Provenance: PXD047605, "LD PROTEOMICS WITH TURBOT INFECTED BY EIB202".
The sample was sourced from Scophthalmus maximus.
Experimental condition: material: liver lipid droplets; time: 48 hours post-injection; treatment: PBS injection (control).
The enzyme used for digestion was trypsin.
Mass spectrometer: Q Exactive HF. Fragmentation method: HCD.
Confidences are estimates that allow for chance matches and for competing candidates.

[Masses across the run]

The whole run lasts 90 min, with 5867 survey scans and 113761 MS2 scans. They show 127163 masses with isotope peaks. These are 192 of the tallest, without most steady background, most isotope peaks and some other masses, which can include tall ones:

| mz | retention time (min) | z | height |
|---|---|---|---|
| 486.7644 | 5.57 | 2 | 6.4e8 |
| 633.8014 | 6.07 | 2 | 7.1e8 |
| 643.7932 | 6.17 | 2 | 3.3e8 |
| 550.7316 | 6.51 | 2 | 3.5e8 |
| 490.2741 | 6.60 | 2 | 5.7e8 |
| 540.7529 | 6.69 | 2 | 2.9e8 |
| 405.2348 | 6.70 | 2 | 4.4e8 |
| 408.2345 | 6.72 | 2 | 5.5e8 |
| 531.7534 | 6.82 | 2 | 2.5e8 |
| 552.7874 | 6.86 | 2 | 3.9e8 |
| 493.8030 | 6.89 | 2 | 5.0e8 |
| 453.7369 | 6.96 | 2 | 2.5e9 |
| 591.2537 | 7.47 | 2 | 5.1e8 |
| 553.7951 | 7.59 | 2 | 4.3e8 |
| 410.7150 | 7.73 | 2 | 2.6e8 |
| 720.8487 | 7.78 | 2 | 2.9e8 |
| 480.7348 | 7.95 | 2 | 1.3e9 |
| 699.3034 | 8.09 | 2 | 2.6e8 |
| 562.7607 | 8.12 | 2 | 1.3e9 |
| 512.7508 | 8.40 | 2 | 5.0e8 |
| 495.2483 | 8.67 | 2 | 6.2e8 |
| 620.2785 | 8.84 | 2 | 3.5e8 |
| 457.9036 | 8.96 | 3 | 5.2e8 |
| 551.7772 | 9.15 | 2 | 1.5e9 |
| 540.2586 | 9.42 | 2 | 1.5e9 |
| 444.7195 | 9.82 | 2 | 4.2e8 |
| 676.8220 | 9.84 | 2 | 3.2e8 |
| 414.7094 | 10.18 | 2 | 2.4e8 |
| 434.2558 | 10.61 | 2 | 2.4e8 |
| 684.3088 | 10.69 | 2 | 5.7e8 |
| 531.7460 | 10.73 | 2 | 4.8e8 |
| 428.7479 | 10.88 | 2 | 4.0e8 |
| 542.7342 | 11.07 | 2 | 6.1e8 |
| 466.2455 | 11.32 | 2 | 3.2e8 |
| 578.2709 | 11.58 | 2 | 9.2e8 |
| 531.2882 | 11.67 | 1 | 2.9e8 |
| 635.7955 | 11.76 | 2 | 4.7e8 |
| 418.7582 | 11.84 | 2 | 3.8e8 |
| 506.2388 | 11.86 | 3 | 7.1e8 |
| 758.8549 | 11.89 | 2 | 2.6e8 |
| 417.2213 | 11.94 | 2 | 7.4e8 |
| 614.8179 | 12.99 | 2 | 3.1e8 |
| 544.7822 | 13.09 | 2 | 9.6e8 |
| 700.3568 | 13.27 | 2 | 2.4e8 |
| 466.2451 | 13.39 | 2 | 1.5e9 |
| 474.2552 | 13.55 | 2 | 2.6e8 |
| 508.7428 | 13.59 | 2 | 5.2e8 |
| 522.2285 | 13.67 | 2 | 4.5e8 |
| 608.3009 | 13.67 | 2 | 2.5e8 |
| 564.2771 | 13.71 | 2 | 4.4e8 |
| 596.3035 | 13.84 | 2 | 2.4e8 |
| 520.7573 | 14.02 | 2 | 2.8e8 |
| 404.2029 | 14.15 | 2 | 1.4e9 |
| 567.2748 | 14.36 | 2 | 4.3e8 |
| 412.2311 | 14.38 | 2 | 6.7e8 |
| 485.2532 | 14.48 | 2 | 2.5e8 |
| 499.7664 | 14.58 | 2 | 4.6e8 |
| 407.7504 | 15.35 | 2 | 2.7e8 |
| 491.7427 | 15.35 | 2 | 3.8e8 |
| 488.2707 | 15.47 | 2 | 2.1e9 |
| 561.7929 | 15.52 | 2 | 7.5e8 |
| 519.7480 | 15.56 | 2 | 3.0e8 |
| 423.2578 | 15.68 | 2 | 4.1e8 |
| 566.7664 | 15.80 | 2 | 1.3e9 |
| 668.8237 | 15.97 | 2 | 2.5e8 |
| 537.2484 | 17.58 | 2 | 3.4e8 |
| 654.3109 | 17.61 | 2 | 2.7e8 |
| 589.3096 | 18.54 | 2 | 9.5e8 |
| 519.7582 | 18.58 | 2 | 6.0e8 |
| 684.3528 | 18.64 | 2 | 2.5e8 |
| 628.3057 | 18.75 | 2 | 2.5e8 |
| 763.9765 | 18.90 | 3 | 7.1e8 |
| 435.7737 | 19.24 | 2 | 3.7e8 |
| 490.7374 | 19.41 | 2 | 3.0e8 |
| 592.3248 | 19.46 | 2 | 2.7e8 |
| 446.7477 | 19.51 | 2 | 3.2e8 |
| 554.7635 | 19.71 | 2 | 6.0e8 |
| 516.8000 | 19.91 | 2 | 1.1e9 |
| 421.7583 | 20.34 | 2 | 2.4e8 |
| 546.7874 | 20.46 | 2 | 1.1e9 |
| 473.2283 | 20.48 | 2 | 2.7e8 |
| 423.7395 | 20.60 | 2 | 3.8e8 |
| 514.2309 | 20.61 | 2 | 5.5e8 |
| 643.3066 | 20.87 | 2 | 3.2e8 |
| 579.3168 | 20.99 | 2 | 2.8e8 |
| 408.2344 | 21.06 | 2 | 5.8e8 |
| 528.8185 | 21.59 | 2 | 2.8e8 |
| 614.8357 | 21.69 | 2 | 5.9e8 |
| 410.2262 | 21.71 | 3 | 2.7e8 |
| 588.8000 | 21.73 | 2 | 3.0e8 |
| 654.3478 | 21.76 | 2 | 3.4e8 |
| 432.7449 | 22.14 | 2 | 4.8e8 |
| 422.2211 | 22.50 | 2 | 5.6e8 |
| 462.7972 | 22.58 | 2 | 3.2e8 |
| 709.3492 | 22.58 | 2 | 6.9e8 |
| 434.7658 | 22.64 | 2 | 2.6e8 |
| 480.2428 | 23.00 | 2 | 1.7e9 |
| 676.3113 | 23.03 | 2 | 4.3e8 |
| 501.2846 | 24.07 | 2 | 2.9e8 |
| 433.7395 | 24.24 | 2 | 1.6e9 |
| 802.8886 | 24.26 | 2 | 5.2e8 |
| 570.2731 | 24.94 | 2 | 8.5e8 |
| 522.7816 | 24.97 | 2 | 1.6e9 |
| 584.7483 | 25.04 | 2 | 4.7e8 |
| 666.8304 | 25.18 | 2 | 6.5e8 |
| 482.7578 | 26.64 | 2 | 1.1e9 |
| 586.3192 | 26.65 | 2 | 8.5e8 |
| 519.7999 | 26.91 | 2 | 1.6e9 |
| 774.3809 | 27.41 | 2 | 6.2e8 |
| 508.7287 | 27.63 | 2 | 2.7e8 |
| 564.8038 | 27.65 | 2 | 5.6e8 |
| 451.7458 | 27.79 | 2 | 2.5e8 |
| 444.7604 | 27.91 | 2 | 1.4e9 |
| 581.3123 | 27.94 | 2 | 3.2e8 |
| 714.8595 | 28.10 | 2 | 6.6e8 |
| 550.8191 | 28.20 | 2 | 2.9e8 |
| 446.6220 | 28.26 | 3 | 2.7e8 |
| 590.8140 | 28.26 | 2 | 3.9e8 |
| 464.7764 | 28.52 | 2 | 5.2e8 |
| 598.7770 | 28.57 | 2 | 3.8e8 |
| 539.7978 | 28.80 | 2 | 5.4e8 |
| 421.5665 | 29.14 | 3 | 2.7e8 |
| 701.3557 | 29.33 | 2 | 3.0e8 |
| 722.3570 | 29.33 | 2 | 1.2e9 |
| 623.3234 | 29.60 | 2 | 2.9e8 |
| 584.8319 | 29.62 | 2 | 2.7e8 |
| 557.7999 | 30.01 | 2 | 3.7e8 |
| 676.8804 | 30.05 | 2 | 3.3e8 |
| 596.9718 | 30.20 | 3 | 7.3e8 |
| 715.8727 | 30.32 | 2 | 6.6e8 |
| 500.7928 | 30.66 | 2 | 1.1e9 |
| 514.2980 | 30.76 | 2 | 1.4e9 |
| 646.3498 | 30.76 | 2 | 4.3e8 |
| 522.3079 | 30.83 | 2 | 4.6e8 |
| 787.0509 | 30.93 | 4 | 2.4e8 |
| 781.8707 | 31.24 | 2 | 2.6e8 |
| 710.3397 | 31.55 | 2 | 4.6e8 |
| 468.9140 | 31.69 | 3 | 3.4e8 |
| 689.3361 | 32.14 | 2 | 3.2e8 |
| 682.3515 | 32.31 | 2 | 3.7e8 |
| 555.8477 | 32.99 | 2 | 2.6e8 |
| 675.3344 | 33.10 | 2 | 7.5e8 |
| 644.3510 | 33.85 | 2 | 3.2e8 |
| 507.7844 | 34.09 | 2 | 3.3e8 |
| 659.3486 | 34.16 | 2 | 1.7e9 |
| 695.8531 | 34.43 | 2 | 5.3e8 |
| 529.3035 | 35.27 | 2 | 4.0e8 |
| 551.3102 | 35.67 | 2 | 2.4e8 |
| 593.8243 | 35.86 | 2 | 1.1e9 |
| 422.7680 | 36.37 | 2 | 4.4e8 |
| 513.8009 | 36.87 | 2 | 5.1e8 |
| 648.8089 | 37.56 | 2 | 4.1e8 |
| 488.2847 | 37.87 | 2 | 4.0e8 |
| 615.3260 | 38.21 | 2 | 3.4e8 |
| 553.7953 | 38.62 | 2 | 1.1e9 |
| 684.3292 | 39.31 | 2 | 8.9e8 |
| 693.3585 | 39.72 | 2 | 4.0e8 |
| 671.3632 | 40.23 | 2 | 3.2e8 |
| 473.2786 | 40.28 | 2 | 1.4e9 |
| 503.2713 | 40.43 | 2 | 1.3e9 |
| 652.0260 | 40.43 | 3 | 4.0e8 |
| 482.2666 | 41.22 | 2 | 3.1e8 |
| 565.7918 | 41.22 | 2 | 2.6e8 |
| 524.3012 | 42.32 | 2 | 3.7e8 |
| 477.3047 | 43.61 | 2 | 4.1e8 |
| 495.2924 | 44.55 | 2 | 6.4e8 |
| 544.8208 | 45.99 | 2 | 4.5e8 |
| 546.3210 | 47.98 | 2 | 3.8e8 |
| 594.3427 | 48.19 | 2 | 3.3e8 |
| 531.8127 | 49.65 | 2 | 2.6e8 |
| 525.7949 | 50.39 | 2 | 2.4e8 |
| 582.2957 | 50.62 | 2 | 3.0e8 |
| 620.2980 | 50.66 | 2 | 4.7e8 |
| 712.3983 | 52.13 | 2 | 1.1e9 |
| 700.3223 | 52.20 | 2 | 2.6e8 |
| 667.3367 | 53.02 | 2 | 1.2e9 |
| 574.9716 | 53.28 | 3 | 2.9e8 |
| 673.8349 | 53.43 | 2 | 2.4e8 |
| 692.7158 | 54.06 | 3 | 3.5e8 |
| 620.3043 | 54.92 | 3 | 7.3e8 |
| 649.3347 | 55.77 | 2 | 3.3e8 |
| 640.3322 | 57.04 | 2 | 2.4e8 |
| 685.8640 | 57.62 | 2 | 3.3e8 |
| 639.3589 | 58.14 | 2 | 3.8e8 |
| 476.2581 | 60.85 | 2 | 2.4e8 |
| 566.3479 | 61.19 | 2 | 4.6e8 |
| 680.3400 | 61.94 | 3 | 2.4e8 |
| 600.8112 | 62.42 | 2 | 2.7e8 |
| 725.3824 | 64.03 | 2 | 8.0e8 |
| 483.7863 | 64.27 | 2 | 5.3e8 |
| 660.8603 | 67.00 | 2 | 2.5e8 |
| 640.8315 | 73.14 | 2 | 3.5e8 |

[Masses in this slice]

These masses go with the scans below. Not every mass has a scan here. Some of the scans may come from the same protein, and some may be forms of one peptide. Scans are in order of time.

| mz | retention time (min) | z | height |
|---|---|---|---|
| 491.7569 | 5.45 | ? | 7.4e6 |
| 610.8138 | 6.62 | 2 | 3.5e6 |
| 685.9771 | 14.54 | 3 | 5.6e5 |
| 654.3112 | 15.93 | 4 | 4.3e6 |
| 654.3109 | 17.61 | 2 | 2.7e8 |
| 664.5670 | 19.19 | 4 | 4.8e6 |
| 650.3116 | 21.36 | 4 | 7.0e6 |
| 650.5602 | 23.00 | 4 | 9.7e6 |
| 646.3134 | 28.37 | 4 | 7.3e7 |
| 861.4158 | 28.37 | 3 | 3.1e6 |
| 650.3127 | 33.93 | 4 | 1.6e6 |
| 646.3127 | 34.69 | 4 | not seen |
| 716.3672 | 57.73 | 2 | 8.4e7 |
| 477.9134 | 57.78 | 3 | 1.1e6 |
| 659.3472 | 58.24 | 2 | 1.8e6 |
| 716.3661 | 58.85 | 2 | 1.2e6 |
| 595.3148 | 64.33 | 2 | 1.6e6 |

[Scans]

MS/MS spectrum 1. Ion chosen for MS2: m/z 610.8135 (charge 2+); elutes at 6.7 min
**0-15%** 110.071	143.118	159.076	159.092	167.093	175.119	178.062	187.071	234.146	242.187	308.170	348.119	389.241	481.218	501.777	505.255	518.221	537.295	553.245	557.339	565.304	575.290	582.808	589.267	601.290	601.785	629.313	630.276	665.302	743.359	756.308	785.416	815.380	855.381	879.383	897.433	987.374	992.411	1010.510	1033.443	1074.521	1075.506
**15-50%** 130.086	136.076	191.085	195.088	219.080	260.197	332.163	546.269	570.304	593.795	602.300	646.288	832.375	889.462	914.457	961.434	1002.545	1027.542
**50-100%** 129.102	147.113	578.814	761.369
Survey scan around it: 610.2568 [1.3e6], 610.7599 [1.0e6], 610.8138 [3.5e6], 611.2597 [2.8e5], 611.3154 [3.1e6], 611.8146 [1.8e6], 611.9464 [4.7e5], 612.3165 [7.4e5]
Best candidate: M(+15.99)ALKN(+0.98)QEELK
Match confidence: high, 98%
Also possible: none in contention
Identified fragments:
y1-H2O	129.102
y1-NH3	130.086
y1	147.113
a2	191.085
b2	219.080
y2-H2O	242.187
y2	260.197
b3	332.163
y3	389.241
b8++	481.218
y8++	501.777
y9++	537.295
b5	575.290
prec-CH4SO++	578.814
prec-NH3++	602.300
y5-NH3	629.313
y6-H2O	743.359
y6	761.369
y7	889.462
b8-CH4SO	897.433
b8	961.434
y8	1002.545
b9-CH4SO	1010.510
b9	1074.521

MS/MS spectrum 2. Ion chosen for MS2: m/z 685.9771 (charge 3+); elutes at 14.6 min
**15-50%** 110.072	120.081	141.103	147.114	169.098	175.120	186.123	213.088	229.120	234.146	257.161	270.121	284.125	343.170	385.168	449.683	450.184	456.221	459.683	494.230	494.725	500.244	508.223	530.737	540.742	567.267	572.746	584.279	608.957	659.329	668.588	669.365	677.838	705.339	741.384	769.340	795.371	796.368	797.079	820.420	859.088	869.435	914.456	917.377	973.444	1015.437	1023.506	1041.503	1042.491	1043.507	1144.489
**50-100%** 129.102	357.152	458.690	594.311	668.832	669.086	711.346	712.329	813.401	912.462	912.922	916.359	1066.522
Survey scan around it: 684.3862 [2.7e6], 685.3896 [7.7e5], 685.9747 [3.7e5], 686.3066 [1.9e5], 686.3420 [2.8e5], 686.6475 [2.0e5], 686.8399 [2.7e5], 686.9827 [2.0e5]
Best candidate: TWHESQM(+15.99)VEVQTQVSHN
Match confidence: high, 98%
Also possible: none in contention
Identified fragments:
Imm-H	110.072
y2	270.121
y5-NH3++	284.125
y6++	343.170
y3	357.152
b6++	385.168
b7-H2O++	449.683
y4	456.221
b7++	458.690
b8++	508.223
y5-NH3	567.267
b9++	572.746
y5	584.279
b6	769.340
y7-H2O	795.371
y7-NH3	796.368
y7	813.401
y8	912.462
b7	916.359
b8	1015.437
y9-H2O	1023.506
y9	1041.503
b9	1144.489

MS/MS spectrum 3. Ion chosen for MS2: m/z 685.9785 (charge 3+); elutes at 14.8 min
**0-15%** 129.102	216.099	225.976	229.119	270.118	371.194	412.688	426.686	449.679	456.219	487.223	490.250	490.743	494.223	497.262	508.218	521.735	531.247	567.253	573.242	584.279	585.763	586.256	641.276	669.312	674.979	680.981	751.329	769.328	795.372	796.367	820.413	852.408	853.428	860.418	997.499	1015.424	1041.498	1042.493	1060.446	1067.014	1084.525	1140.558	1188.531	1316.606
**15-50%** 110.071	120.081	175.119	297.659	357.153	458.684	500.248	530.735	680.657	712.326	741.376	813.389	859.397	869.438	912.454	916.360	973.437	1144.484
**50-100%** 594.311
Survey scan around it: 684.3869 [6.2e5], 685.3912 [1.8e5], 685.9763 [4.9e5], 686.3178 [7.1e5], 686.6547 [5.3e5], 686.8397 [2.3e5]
The same precursor as scan 2 and at about the same time. Recurring here: scan 2's b9, y2, y3, y4, y5, y7, y8 and y9.
Best candidate: TWHESQM(+15.99)VEVQTQVSHN
Match confidence: high, 99%
Also possible: none in contention
Identified fragments:
Imm-H	110.071
y2	270.118
y3	357.153
b7-H2O++	449.679
y4	456.219
b7++	458.684
b8++	508.218
y5-NH3	567.253
y5	584.279
b5	641.276
b6-H2O	751.329
b6	769.328
y7-H2O	795.372
y7-NH3	796.367
y7	813.389
y8	912.454
b7	916.360
b8	1015.424
y9	1041.498
y9 M+1	1042.493
y10	1140.558
b9	1144.484

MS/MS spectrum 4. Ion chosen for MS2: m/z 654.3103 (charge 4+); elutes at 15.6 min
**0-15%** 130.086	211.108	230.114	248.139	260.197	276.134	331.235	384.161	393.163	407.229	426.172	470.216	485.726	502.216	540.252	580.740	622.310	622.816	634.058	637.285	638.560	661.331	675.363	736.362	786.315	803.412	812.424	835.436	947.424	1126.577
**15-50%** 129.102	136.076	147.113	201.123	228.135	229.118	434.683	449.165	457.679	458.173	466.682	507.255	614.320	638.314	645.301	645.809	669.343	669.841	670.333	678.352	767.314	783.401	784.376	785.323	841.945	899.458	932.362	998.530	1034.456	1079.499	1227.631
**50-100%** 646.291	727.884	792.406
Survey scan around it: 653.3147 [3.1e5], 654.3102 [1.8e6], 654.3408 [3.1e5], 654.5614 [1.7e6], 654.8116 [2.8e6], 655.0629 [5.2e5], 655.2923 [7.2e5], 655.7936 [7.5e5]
Best candidate: TW(+15.99)HESQM(+15.99)VEVQTQVSHNTEALK
Match confidence: low, 60%
Also possible: TWH(+15.99)ESQM(+15.99)VEVQTQVSHNTEALK (very low, 10%); something unlisted (very low, 30%)
Identified fragments under the best match:
y1-H2O	129.102
y1-NH3	130.086
y1	147.113
int(VE-CO)	201.123
int(VE-H2O)	211.108
int(VQ)	228.135
int(VE)	229.118
int(QT)	230.114
y2	260.197
a2	276.134
y3	331.235
b6-H2O++	384.161
b6++	393.163
b7-H2O++	457.679
b7-NH3++	458.173
b7++	466.682
b9++	580.740
y11++	614.320
prec-CH4SO++++	638.314
prec-CH4SO++++ M+1	638.560
y12-H2O++	669.343
y12-NH3++	669.841
y6	675.363
y12++	678.352
y13++	727.884
b6-H2O	767.314
y14-H2O++	783.401
b6	785.323
y14++	792.406
y7	812.424
y15++	841.945
y8	899.458
b7	932.362
y9	998.530
y10	1126.577
y11	1227.631

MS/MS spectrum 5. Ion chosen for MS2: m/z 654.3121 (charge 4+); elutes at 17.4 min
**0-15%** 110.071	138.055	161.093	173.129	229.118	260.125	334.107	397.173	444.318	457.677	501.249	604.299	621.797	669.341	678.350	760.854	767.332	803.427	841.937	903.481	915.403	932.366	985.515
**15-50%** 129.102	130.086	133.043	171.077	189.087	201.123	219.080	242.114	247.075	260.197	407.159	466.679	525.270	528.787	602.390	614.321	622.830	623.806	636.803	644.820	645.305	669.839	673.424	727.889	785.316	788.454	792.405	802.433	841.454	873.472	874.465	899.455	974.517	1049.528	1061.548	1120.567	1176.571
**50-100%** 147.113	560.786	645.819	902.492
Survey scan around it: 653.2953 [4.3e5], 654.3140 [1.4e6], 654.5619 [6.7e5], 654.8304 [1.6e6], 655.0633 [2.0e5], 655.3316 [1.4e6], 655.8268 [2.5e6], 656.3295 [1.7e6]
Best candidate: TW(+15.99)HESQM(+15.99)VEVQTQVSHNTEALK
Match confidence: very low, 35%
Also possible: something unlisted (medium, 65%)
Identified fragments:
Imm-H	110.071
y1-H2O	129.102
y1-NH3	130.086
y1	147.113
y2	260.197
b7-H2O++	457.677
b7++	466.679
y11++	614.321
y12-H2O++	669.341
y12-NH3++	669.839
y12++	678.350
y13++	727.889
b6	785.316
y14++	792.405
y15++	841.937
y8	899.455
b7	932.366

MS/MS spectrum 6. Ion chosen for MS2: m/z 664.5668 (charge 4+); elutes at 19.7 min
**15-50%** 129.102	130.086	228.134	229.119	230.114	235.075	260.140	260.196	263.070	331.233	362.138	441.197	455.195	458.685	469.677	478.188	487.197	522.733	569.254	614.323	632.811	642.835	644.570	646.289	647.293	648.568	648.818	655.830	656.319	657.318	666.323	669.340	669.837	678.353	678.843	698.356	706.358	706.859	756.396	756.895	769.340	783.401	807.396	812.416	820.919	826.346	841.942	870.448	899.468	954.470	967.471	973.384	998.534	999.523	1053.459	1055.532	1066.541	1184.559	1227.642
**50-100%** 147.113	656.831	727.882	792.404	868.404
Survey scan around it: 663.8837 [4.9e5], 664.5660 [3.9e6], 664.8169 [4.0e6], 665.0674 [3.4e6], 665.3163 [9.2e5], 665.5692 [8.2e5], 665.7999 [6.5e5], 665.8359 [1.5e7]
Best candidate: TWH(+57.02)ESQM(+15.99)VEVQTQVSHNTEALK
Match confidence: low, 50%
Also possible: (+57.02)-TWHESQM(+15.99)VEVQTQVSHNTEALK (very low, 10%); TWHE(+57.02)SQM(+15.99)VEVQTQVSHNTEALK (very low, 10%); something unlisted (very low, 30%)
Identified fragments under the best match:
y1-H2O	129.102
y1-NH3	130.086
y1	147.113
int(VQ)	228.134
int(VE)	229.119
int(QT)	230.114
a2	260.140
y2	260.196
y3	331.233
b7-H2O++	478.188
b7++	487.197
y11++	614.323
prec-CH4SO++++	648.568
prec-CH4SO++++ M+1	648.818
y12-H2O++	669.340
y12-NH3++	669.837
y12++	678.353
y13++	727.882
y14-H2O++	783.401
y14++	792.404
y7	812.416
b6	826.346
y15++	841.942
y8	899.468
b7	973.384
y9	998.534
y20++	1184.559
y11	1227.642

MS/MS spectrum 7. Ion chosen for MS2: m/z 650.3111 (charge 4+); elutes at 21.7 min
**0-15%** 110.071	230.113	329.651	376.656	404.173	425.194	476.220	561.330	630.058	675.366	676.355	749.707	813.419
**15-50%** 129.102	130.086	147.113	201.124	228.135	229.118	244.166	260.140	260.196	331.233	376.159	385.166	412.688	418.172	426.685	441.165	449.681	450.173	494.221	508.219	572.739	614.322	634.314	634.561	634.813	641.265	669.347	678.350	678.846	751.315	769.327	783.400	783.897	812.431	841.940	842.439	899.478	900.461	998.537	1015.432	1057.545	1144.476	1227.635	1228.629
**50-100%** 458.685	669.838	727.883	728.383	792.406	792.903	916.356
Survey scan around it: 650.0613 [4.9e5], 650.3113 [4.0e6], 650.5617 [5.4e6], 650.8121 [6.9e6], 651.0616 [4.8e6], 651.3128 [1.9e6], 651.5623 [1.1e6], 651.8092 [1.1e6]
Compared with scan 3, this peptide measures about 542.30 Da heavier. Shared peaks include scan 3's b5, b6, b7, b7++, b8, b8++ and b9. Shifted by that mass: that scan's y2 to 812.431 (y7 here), y4 to 998.537 (y9 here).
Best candidate: TWHESQM(+15.99)VEVQTQVSHNTEALK
Match confidence: high, 99%
Also possible: none in contention
Identified fragments:
Imm-H	110.071
y1-H2O	129.102
y1-NH3	130.086
y1	147.113
int(VE-CO)	201.124
int(VQ)	228.135
int(VE)	229.118
int(QT)	230.113
a2	260.140
y2	260.196
y3	331.233
b6-H2O++	376.159
b6-NH3++	376.656
b6++	385.166
b3	425.194
b7-H2O++	449.681
b7-NH3++	450.173
b7++	458.685
b8++	508.219
y5	561.330
b9++	572.739
y11++	614.322
prec-CH4SO++++	634.314
prec-CH4SO++++ M+1	634.561
prec-CH4SO++++ M+2	634.813
b5	641.265
y12-H2O++	669.347
y12-NH3++	669.838
y6	675.366
y12++	678.350
y12++ M+1	678.846
y13++	727.883
y13++ M+1	728.383
b6-H2O	751.315
b6	769.327
y14-H2O++	783.400
y14-NH3++	783.897
y14++	792.406
y14++ M+1	792.903
y7	812.431
y15++	841.940
y15++ M+1	842.439
b7	916.356
y9	998.537
b8	1015.432
b9	1144.476
y11	1227.635
y11 M+1	1228.629

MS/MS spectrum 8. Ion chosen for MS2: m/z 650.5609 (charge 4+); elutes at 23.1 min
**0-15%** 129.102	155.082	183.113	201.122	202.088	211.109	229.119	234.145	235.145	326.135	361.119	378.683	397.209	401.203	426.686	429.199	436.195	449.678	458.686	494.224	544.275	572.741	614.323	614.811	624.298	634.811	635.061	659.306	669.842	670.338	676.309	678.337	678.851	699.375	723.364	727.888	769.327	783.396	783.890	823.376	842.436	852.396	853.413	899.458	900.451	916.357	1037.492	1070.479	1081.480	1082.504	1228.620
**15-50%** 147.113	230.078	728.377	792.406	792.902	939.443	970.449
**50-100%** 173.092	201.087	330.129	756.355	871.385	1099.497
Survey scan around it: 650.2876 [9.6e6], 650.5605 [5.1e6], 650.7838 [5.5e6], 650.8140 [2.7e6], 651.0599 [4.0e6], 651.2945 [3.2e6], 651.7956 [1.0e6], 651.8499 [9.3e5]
Compared with scan 7, this peptide measures about 1.00 Da heavier. The peaks in common include scan 7's b6, b7, b7++, b9++ and y1. Shifted by that mass, divided by the ion's charge: that scan's y11 to 1228.620, y11++ to 614.811, y12++ to 678.851, y13++ to 728.377, y14++ to 792.902.
Best candidate: TWHESQM(+15.99)VEVQTQVSHN(+0.98)TEALK
Match confidence: low, 55%
Also possible: TWHESQM(+15.99)VEVQTQ(+0.98)VSHNTEALK (very low, 15%); something unlisted (very low, 30%)
Identified fragments under the best match:
y1-H2O	129.102
y1	147.113
b7-H2O++	449.678
b7++	458.686
b9++	572.741
y11++	614.811
y12-H2O++	669.842
y12-NH3++	670.338
y12++	678.851
y13++	728.377
b6	769.327
y14-H2O++	783.890
y14++	792.902
y15++	842.436
y8	900.451
b7	916.357
b18++	1070.479
y11	1228.620

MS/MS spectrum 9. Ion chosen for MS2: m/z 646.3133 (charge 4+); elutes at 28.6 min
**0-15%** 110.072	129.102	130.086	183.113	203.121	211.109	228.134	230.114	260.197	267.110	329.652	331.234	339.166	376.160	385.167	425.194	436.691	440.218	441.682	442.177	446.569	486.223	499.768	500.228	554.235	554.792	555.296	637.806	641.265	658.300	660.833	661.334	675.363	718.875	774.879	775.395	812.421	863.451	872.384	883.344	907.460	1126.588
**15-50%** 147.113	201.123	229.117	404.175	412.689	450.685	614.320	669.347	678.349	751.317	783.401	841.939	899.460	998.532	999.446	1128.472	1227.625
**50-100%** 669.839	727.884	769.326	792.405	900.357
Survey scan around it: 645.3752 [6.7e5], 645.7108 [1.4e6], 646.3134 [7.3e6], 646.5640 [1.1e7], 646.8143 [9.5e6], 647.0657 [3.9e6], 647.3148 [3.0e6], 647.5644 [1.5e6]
Against scan 7, this peptide measures about 15.99 Da lighter. Shared peaks include that scan's y7, y9, y11, y11++, y12++, y13++, y14++ and y15++. Moved by the same mass, divided by the ion's charge: scan 7's b7 to 900.357, b7++ to 450.685, b8 to 999.446, b8++ to 500.228, b9 to 1128.472.
Best candidate: TWHESQMVEVQTQVSHNTEALK
Match confidence: high, 99%
Also possible: none in contention
Identified fragments:
Imm-H	110.072
y1-H2O	129.102
y1-NH3	130.086
y1	147.113
int(VE-CO)	201.123
int(VE-H2O)	211.109
int(VQ)	228.134
int(VE)	229.117
int(QT)	230.114
y2	260.197
int(HE)	267.110
y3	331.234
b6-H2O++	376.160
b6++	385.167
b3	425.194
b7-H2O++	441.682
b7-NH3++	442.177
b7++	450.685
y9++	499.768
b8++	500.228
b4	554.235
y10-H2O++	554.792
y10-H2O++ M+1	555.296
y11++	614.320
b5	641.265
y12-H2O++	669.347
y12-NH3++	669.839
y6	675.363
y12++	678.349
y13-H2O++	718.875
y13++	727.884
b6-H2O	751.317
b6	769.326
y14-H2O++	783.401
y14++	792.405
y7	812.421
y15++	841.939
b7-NH3	883.344
y8	899.460
b7	900.357
y16++	907.460
y9	998.532
b8	999.446
y10	1126.588
b9	1128.472
y11	1227.625

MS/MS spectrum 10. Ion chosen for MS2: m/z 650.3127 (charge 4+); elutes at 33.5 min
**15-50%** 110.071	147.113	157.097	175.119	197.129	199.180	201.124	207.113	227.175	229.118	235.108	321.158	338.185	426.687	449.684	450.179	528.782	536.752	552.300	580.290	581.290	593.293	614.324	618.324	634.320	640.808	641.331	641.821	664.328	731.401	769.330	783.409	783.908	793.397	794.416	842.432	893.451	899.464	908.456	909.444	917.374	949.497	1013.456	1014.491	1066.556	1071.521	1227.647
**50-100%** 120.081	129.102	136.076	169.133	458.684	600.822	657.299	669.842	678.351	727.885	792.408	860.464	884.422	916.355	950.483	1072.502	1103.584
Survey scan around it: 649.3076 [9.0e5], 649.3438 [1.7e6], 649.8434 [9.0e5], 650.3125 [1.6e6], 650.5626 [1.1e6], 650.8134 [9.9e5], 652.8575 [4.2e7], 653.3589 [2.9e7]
The same precursor as scan 7, but 12 min later. Shared peaks include that scan's b7, b7++, y1, y11, y11++, y12++, y13++ and y14++.
Best candidate: TWHESQM(+15.99)VEVQTQVSHNTEALK
Match confidence: fairly high, 90%
Also possible: none in contention
Identified fragments:
Imm-H	110.071
y1-H2O	129.102
y1	147.113
y6++	338.185
b7-H2O++	449.684
b7-NH3++	450.179
b7++	458.684
y11++	614.324
y12-NH3++	669.842
y12++	678.351
y13++	727.885
b6	769.330
y14-H2O++	783.409
y14-H2O++ M+1	783.908
y14++	792.408
y7-H2O	794.416
y8	899.464
b7	916.355
y18-NH3++	1014.491
y11	1227.647

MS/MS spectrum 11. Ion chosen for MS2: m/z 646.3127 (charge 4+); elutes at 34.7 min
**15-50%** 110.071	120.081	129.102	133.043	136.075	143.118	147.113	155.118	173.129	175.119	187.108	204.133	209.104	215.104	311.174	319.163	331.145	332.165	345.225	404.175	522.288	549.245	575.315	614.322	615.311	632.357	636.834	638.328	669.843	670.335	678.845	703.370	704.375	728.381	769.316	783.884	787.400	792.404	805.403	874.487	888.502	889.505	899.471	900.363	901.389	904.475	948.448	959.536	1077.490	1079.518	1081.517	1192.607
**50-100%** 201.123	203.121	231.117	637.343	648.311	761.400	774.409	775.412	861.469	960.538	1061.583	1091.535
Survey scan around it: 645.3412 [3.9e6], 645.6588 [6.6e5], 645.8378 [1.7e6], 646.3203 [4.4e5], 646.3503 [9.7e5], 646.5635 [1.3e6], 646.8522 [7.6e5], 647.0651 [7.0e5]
Same precursor as scan 9, but 6 min later. Recurring here: that scan's b6, b7, y1, y8, y11++ and y14++.
Best candidate: TWHESQMVEVQTQVSHNTEALK
Match confidence: fairly high, 90%
Also possible: none in contention
Identified fragments:
Imm-H	110.071
y1-H2O	129.102
y1	147.113
y11++	614.322
y12-NH3++	669.843
b6	769.316
y14-NH3++	783.884
y14++	792.404
y8	899.471
b7	900.363
y19++	1079.518

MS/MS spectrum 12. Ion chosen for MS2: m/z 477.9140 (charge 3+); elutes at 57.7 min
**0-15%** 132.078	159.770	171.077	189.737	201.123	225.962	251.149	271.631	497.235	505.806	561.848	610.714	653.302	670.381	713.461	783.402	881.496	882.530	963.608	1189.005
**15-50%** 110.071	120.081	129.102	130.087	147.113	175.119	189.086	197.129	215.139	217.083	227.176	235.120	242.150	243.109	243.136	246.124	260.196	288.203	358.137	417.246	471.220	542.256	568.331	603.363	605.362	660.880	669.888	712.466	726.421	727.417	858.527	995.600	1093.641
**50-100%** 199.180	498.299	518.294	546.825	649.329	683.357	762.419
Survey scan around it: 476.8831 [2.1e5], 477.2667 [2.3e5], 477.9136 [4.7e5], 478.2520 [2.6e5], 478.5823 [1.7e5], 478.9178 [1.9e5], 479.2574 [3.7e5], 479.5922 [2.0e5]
Best candidate: (+57.02)-GQDLAQLMTEIR
Match confidence: medium, 75%
Also possible: something unlisted (very low, 25%)
Identified fragments:
y1	175.119
b2	243.109
y2	288.203
b3	358.137
y3	417.246
b4	471.220
y4	518.294
b5	542.256
y5	649.329
y6	762.419
b7	783.402

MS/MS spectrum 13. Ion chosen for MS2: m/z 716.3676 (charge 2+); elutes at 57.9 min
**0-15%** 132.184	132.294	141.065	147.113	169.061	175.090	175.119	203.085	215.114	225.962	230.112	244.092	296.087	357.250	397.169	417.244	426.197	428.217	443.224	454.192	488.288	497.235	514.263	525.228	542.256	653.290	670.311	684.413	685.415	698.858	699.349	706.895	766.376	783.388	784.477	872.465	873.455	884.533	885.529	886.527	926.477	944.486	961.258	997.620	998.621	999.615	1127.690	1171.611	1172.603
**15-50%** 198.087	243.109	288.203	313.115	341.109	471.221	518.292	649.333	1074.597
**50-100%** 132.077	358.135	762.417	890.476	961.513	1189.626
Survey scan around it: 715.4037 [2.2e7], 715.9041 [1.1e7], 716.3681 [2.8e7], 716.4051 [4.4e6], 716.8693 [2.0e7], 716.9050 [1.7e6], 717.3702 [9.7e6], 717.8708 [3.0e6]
Best candidate: (+57.02)-GQDLAQLMTEIR
Match confidence: very low, 25%
Also possible: something unlisted (medium, 75%)
Identified fragments:
y1	175.119
a2	215.114
b2	243.109
int(QD)	244.092
y2	288.203
b3-NH3	341.109
b3	358.135
y3	417.244
int(QDLA)	428.217
a4	443.224
b4-NH3	454.192
b4	471.221
a5	514.263
y4	518.292
b5-NH3	525.228
b5	542.256
y5	649.333
b6-NH3	653.290
b6	670.311
y6	762.417
b7-NH3	766.376
y7-H2O	872.465
y7-NH3	873.455
y7	890.476
y8-NH3	944.486
y8	961.513
y9	1074.597
y10-H2O	1171.611
y10-NH3	1172.603
y10	1189.626

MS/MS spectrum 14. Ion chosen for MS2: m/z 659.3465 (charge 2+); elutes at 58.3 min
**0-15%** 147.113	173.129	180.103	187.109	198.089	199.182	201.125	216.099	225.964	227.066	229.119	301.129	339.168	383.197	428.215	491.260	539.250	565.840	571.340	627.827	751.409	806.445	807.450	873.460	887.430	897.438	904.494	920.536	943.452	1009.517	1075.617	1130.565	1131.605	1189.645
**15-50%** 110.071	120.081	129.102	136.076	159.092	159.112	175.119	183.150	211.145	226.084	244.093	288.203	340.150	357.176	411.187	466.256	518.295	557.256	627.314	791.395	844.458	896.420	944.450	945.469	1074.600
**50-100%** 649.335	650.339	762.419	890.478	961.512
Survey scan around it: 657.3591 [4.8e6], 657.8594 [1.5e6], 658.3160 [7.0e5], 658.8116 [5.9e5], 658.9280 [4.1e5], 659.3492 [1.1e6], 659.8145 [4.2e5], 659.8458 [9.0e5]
Best candidate: QDLAQLMTEIR
Match confidence: high, 99%
Also possible: none in contention
Identified fragments:
y1	175.119
int(DL-CO)	201.125
a2	216.099
b2-H2O	226.084
b2-NH3	227.066
int(DL)	229.119
b2	244.093
y2	288.203
b3-H2O	339.168
b3-NH3	340.150
b3	357.176
b4-NH3	411.187
b4	428.215
y4	518.295
b5-NH3	539.250
y5	649.335
prec-H2O++	650.339
y6	762.419
y7-NH3	873.460
y7	890.478
y8	961.512
y9	1074.600

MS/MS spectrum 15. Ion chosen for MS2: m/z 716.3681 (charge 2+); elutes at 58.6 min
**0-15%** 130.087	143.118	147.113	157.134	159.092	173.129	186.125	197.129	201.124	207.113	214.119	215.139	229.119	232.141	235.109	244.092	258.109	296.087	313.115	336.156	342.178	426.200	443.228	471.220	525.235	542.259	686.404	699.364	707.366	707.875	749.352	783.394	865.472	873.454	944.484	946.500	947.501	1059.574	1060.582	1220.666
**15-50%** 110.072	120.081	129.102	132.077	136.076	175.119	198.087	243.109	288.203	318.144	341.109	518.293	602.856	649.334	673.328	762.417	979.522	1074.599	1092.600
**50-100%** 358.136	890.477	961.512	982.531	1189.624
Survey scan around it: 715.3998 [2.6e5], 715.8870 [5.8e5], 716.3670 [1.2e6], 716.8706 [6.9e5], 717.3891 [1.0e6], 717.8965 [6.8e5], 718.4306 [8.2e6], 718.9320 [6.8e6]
Against scan 14, the neutral mass is about 114.04 Da heavier. Recurring here: scan 14's y1, y2, y4, y5, y6, y7, y8 and y9. Shifted by that mass: that scan's b2 to 358.136 (b3 here), b3 to 471.220 (b4 here), b4 to 542.259 (b5 here).
Best candidate: (+57.02)-GQDLAQLMTEIR
Match confidence: medium, 70%
Also possible: something unlisted (very low, 30%)
Identified fragments:
y1	175.119
int(DL-CO)	201.124
int(DL)	229.119
b2	243.109
int(QD)	244.092
y2	288.203
b3-NH3	341.109
b3	358.136
a4	443.228
b4	471.220
y4	518.293
b5-NH3	525.235
b5	542.259
y5	649.334
prec-H2O++	707.366
y6	762.417
b7	783.394
y7-NH3	873.454
y7	890.477
y8-NH3	944.484
y8	961.512
y9	1074.599
y10	1189.624

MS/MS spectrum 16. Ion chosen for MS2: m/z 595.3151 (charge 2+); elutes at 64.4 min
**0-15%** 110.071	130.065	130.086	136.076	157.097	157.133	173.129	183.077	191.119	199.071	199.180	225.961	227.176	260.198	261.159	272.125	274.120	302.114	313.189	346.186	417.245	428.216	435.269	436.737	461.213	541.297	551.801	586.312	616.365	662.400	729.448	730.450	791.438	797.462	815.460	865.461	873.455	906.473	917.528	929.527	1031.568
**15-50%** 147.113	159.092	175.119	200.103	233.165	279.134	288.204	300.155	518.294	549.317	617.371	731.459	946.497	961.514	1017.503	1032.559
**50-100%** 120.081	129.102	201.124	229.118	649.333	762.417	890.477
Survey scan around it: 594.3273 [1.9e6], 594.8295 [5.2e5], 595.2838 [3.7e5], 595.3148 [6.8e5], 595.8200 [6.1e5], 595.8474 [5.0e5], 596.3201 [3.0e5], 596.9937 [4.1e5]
Compared with scan 14, the neutral mass is about 128.06 Da lighter. The peaks in common include scan 14's y1, y2, y4, y5, y6, y7 and y8. Shifted by that mass: scan 14's b3 to 229.118 (b2 here), b4 to 300.155 (b3 here).
Best candidate: DLAQLMTEIR
Match confidence: high, 99%
Also possible: none in contention
Identified fragments:
y1	175.119
int(AQ)	200.103
a2	201.124
b2	229.118
y2	288.204
b3	300.155
int(LAQ)	313.189
y3	417.245
b4	428.216
y7-H2O++	436.737
y4	518.294
b5	541.297
prec-H2O++	586.312
y5	649.333
y6	762.417
y7-NH3	873.455
y7	890.477
y8	961.514

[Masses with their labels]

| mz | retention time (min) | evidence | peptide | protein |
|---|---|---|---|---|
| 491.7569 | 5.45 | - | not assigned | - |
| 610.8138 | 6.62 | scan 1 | M(+15.99)ALKN(+0.98)QEELK | Putative keratin type I cytoskeletal 18-like isoform 2 (A0A2U9C280) |
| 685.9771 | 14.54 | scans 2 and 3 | TWHESQM(+15.99)VEVQTQVSHN | Putative keratin type I cytoskeletal 18-like isoform 2 (A0A2U9C280) |
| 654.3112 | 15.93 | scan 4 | TW(+15.99)HESQM(+15.99)VEVQTQVSHNTEALK (uncertain) | Putative keratin type I cytoskeletal 18-like isoform 2 (A0A2U9C280), if the peptide is right |
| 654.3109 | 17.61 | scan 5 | TW(+15.99)HESQM(+15.99)VEVQTQVSHNTEALK (only a guess) | Putative keratin type I cytoskeletal 18-like isoform 2 (A0A2U9C280), if the peptide is right |
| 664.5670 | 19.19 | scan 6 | TWH(+57.02)ESQM(+15.99)VEVQTQVSHNTEALK (only a guess) | Putative keratin type I cytoskeletal 18-like isoform 2 (A0A2U9C280), if the peptide is right |
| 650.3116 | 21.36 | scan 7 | TWHESQM(+15.99)VEVQTQVSHNTEALK | Putative keratin type I cytoskeletal 18-like isoform 2 (A0A2U9C280) |
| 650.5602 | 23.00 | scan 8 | TWHESQM(+15.99)VEVQTQVSHN(+0.98)TEALK (uncertain) | Putative keratin type I cytoskeletal 18-like isoform 2 (A0A2U9C280), if the peptide is right |
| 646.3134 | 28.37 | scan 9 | TWHESQMVEVQTQVSHNTEALK | Putative keratin type I cytoskeletal 18-like isoform 2 (A0A2U9C280) |
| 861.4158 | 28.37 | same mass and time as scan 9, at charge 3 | TWHESQMVEVQTQVSHNTEALK | Putative keratin type I cytoskeletal 18-like isoform 2 (A0A2U9C280) |
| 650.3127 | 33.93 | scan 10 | TWHESQM(+15.99)VEVQTQVSHNTEALK | Putative keratin type I cytoskeletal 18-like isoform 2 (A0A2U9C280) |
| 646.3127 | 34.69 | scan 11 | TWHESQMVEVQTQVSHNTEALK | Putative keratin type I cytoskeletal 18-like isoform 2 (A0A2U9C280) |
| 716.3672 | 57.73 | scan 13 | (+57.02)-GQDLAQLMTEIR (only a guess) | Putative keratin type I cytoskeletal 18-like isoform 2 (A0A2U9C280), if the peptide is right |
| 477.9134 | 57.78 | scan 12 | (+57.02)-GQDLAQLMTEIR (uncertain) | Putative keratin type I cytoskeletal 18-like isoform 2 (A0A2U9C280), if the peptide is right |
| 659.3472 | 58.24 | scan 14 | QDLAQLMTEIR | Putative keratin type I cytoskeletal 18-like isoform 2 (A0A2U9C280) |
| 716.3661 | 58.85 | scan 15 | (+57.02)-GQDLAQLMTEIR (uncertain) | Putative keratin type I cytoskeletal 18-like isoform 2 (A0A2U9C280), if the peptide is right |
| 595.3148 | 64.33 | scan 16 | DLAQLMTEIR | Putative keratin type I cytoskeletal 18-like isoform 2 (A0A2U9C280) |

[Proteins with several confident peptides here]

- Scans 1, 2, 3, 7, 9, 10, 11, 14 and 16: 5 peptides of Putative keratin type I cytoskeletal 18-like isoform 2 (SMAX5B_002699, A0A2U9C280). These scans cover residues 251-261 and 267-298 of its 435 residues. Scans 4, 5, 6, 8, 12, 13 and 15 may belong here too.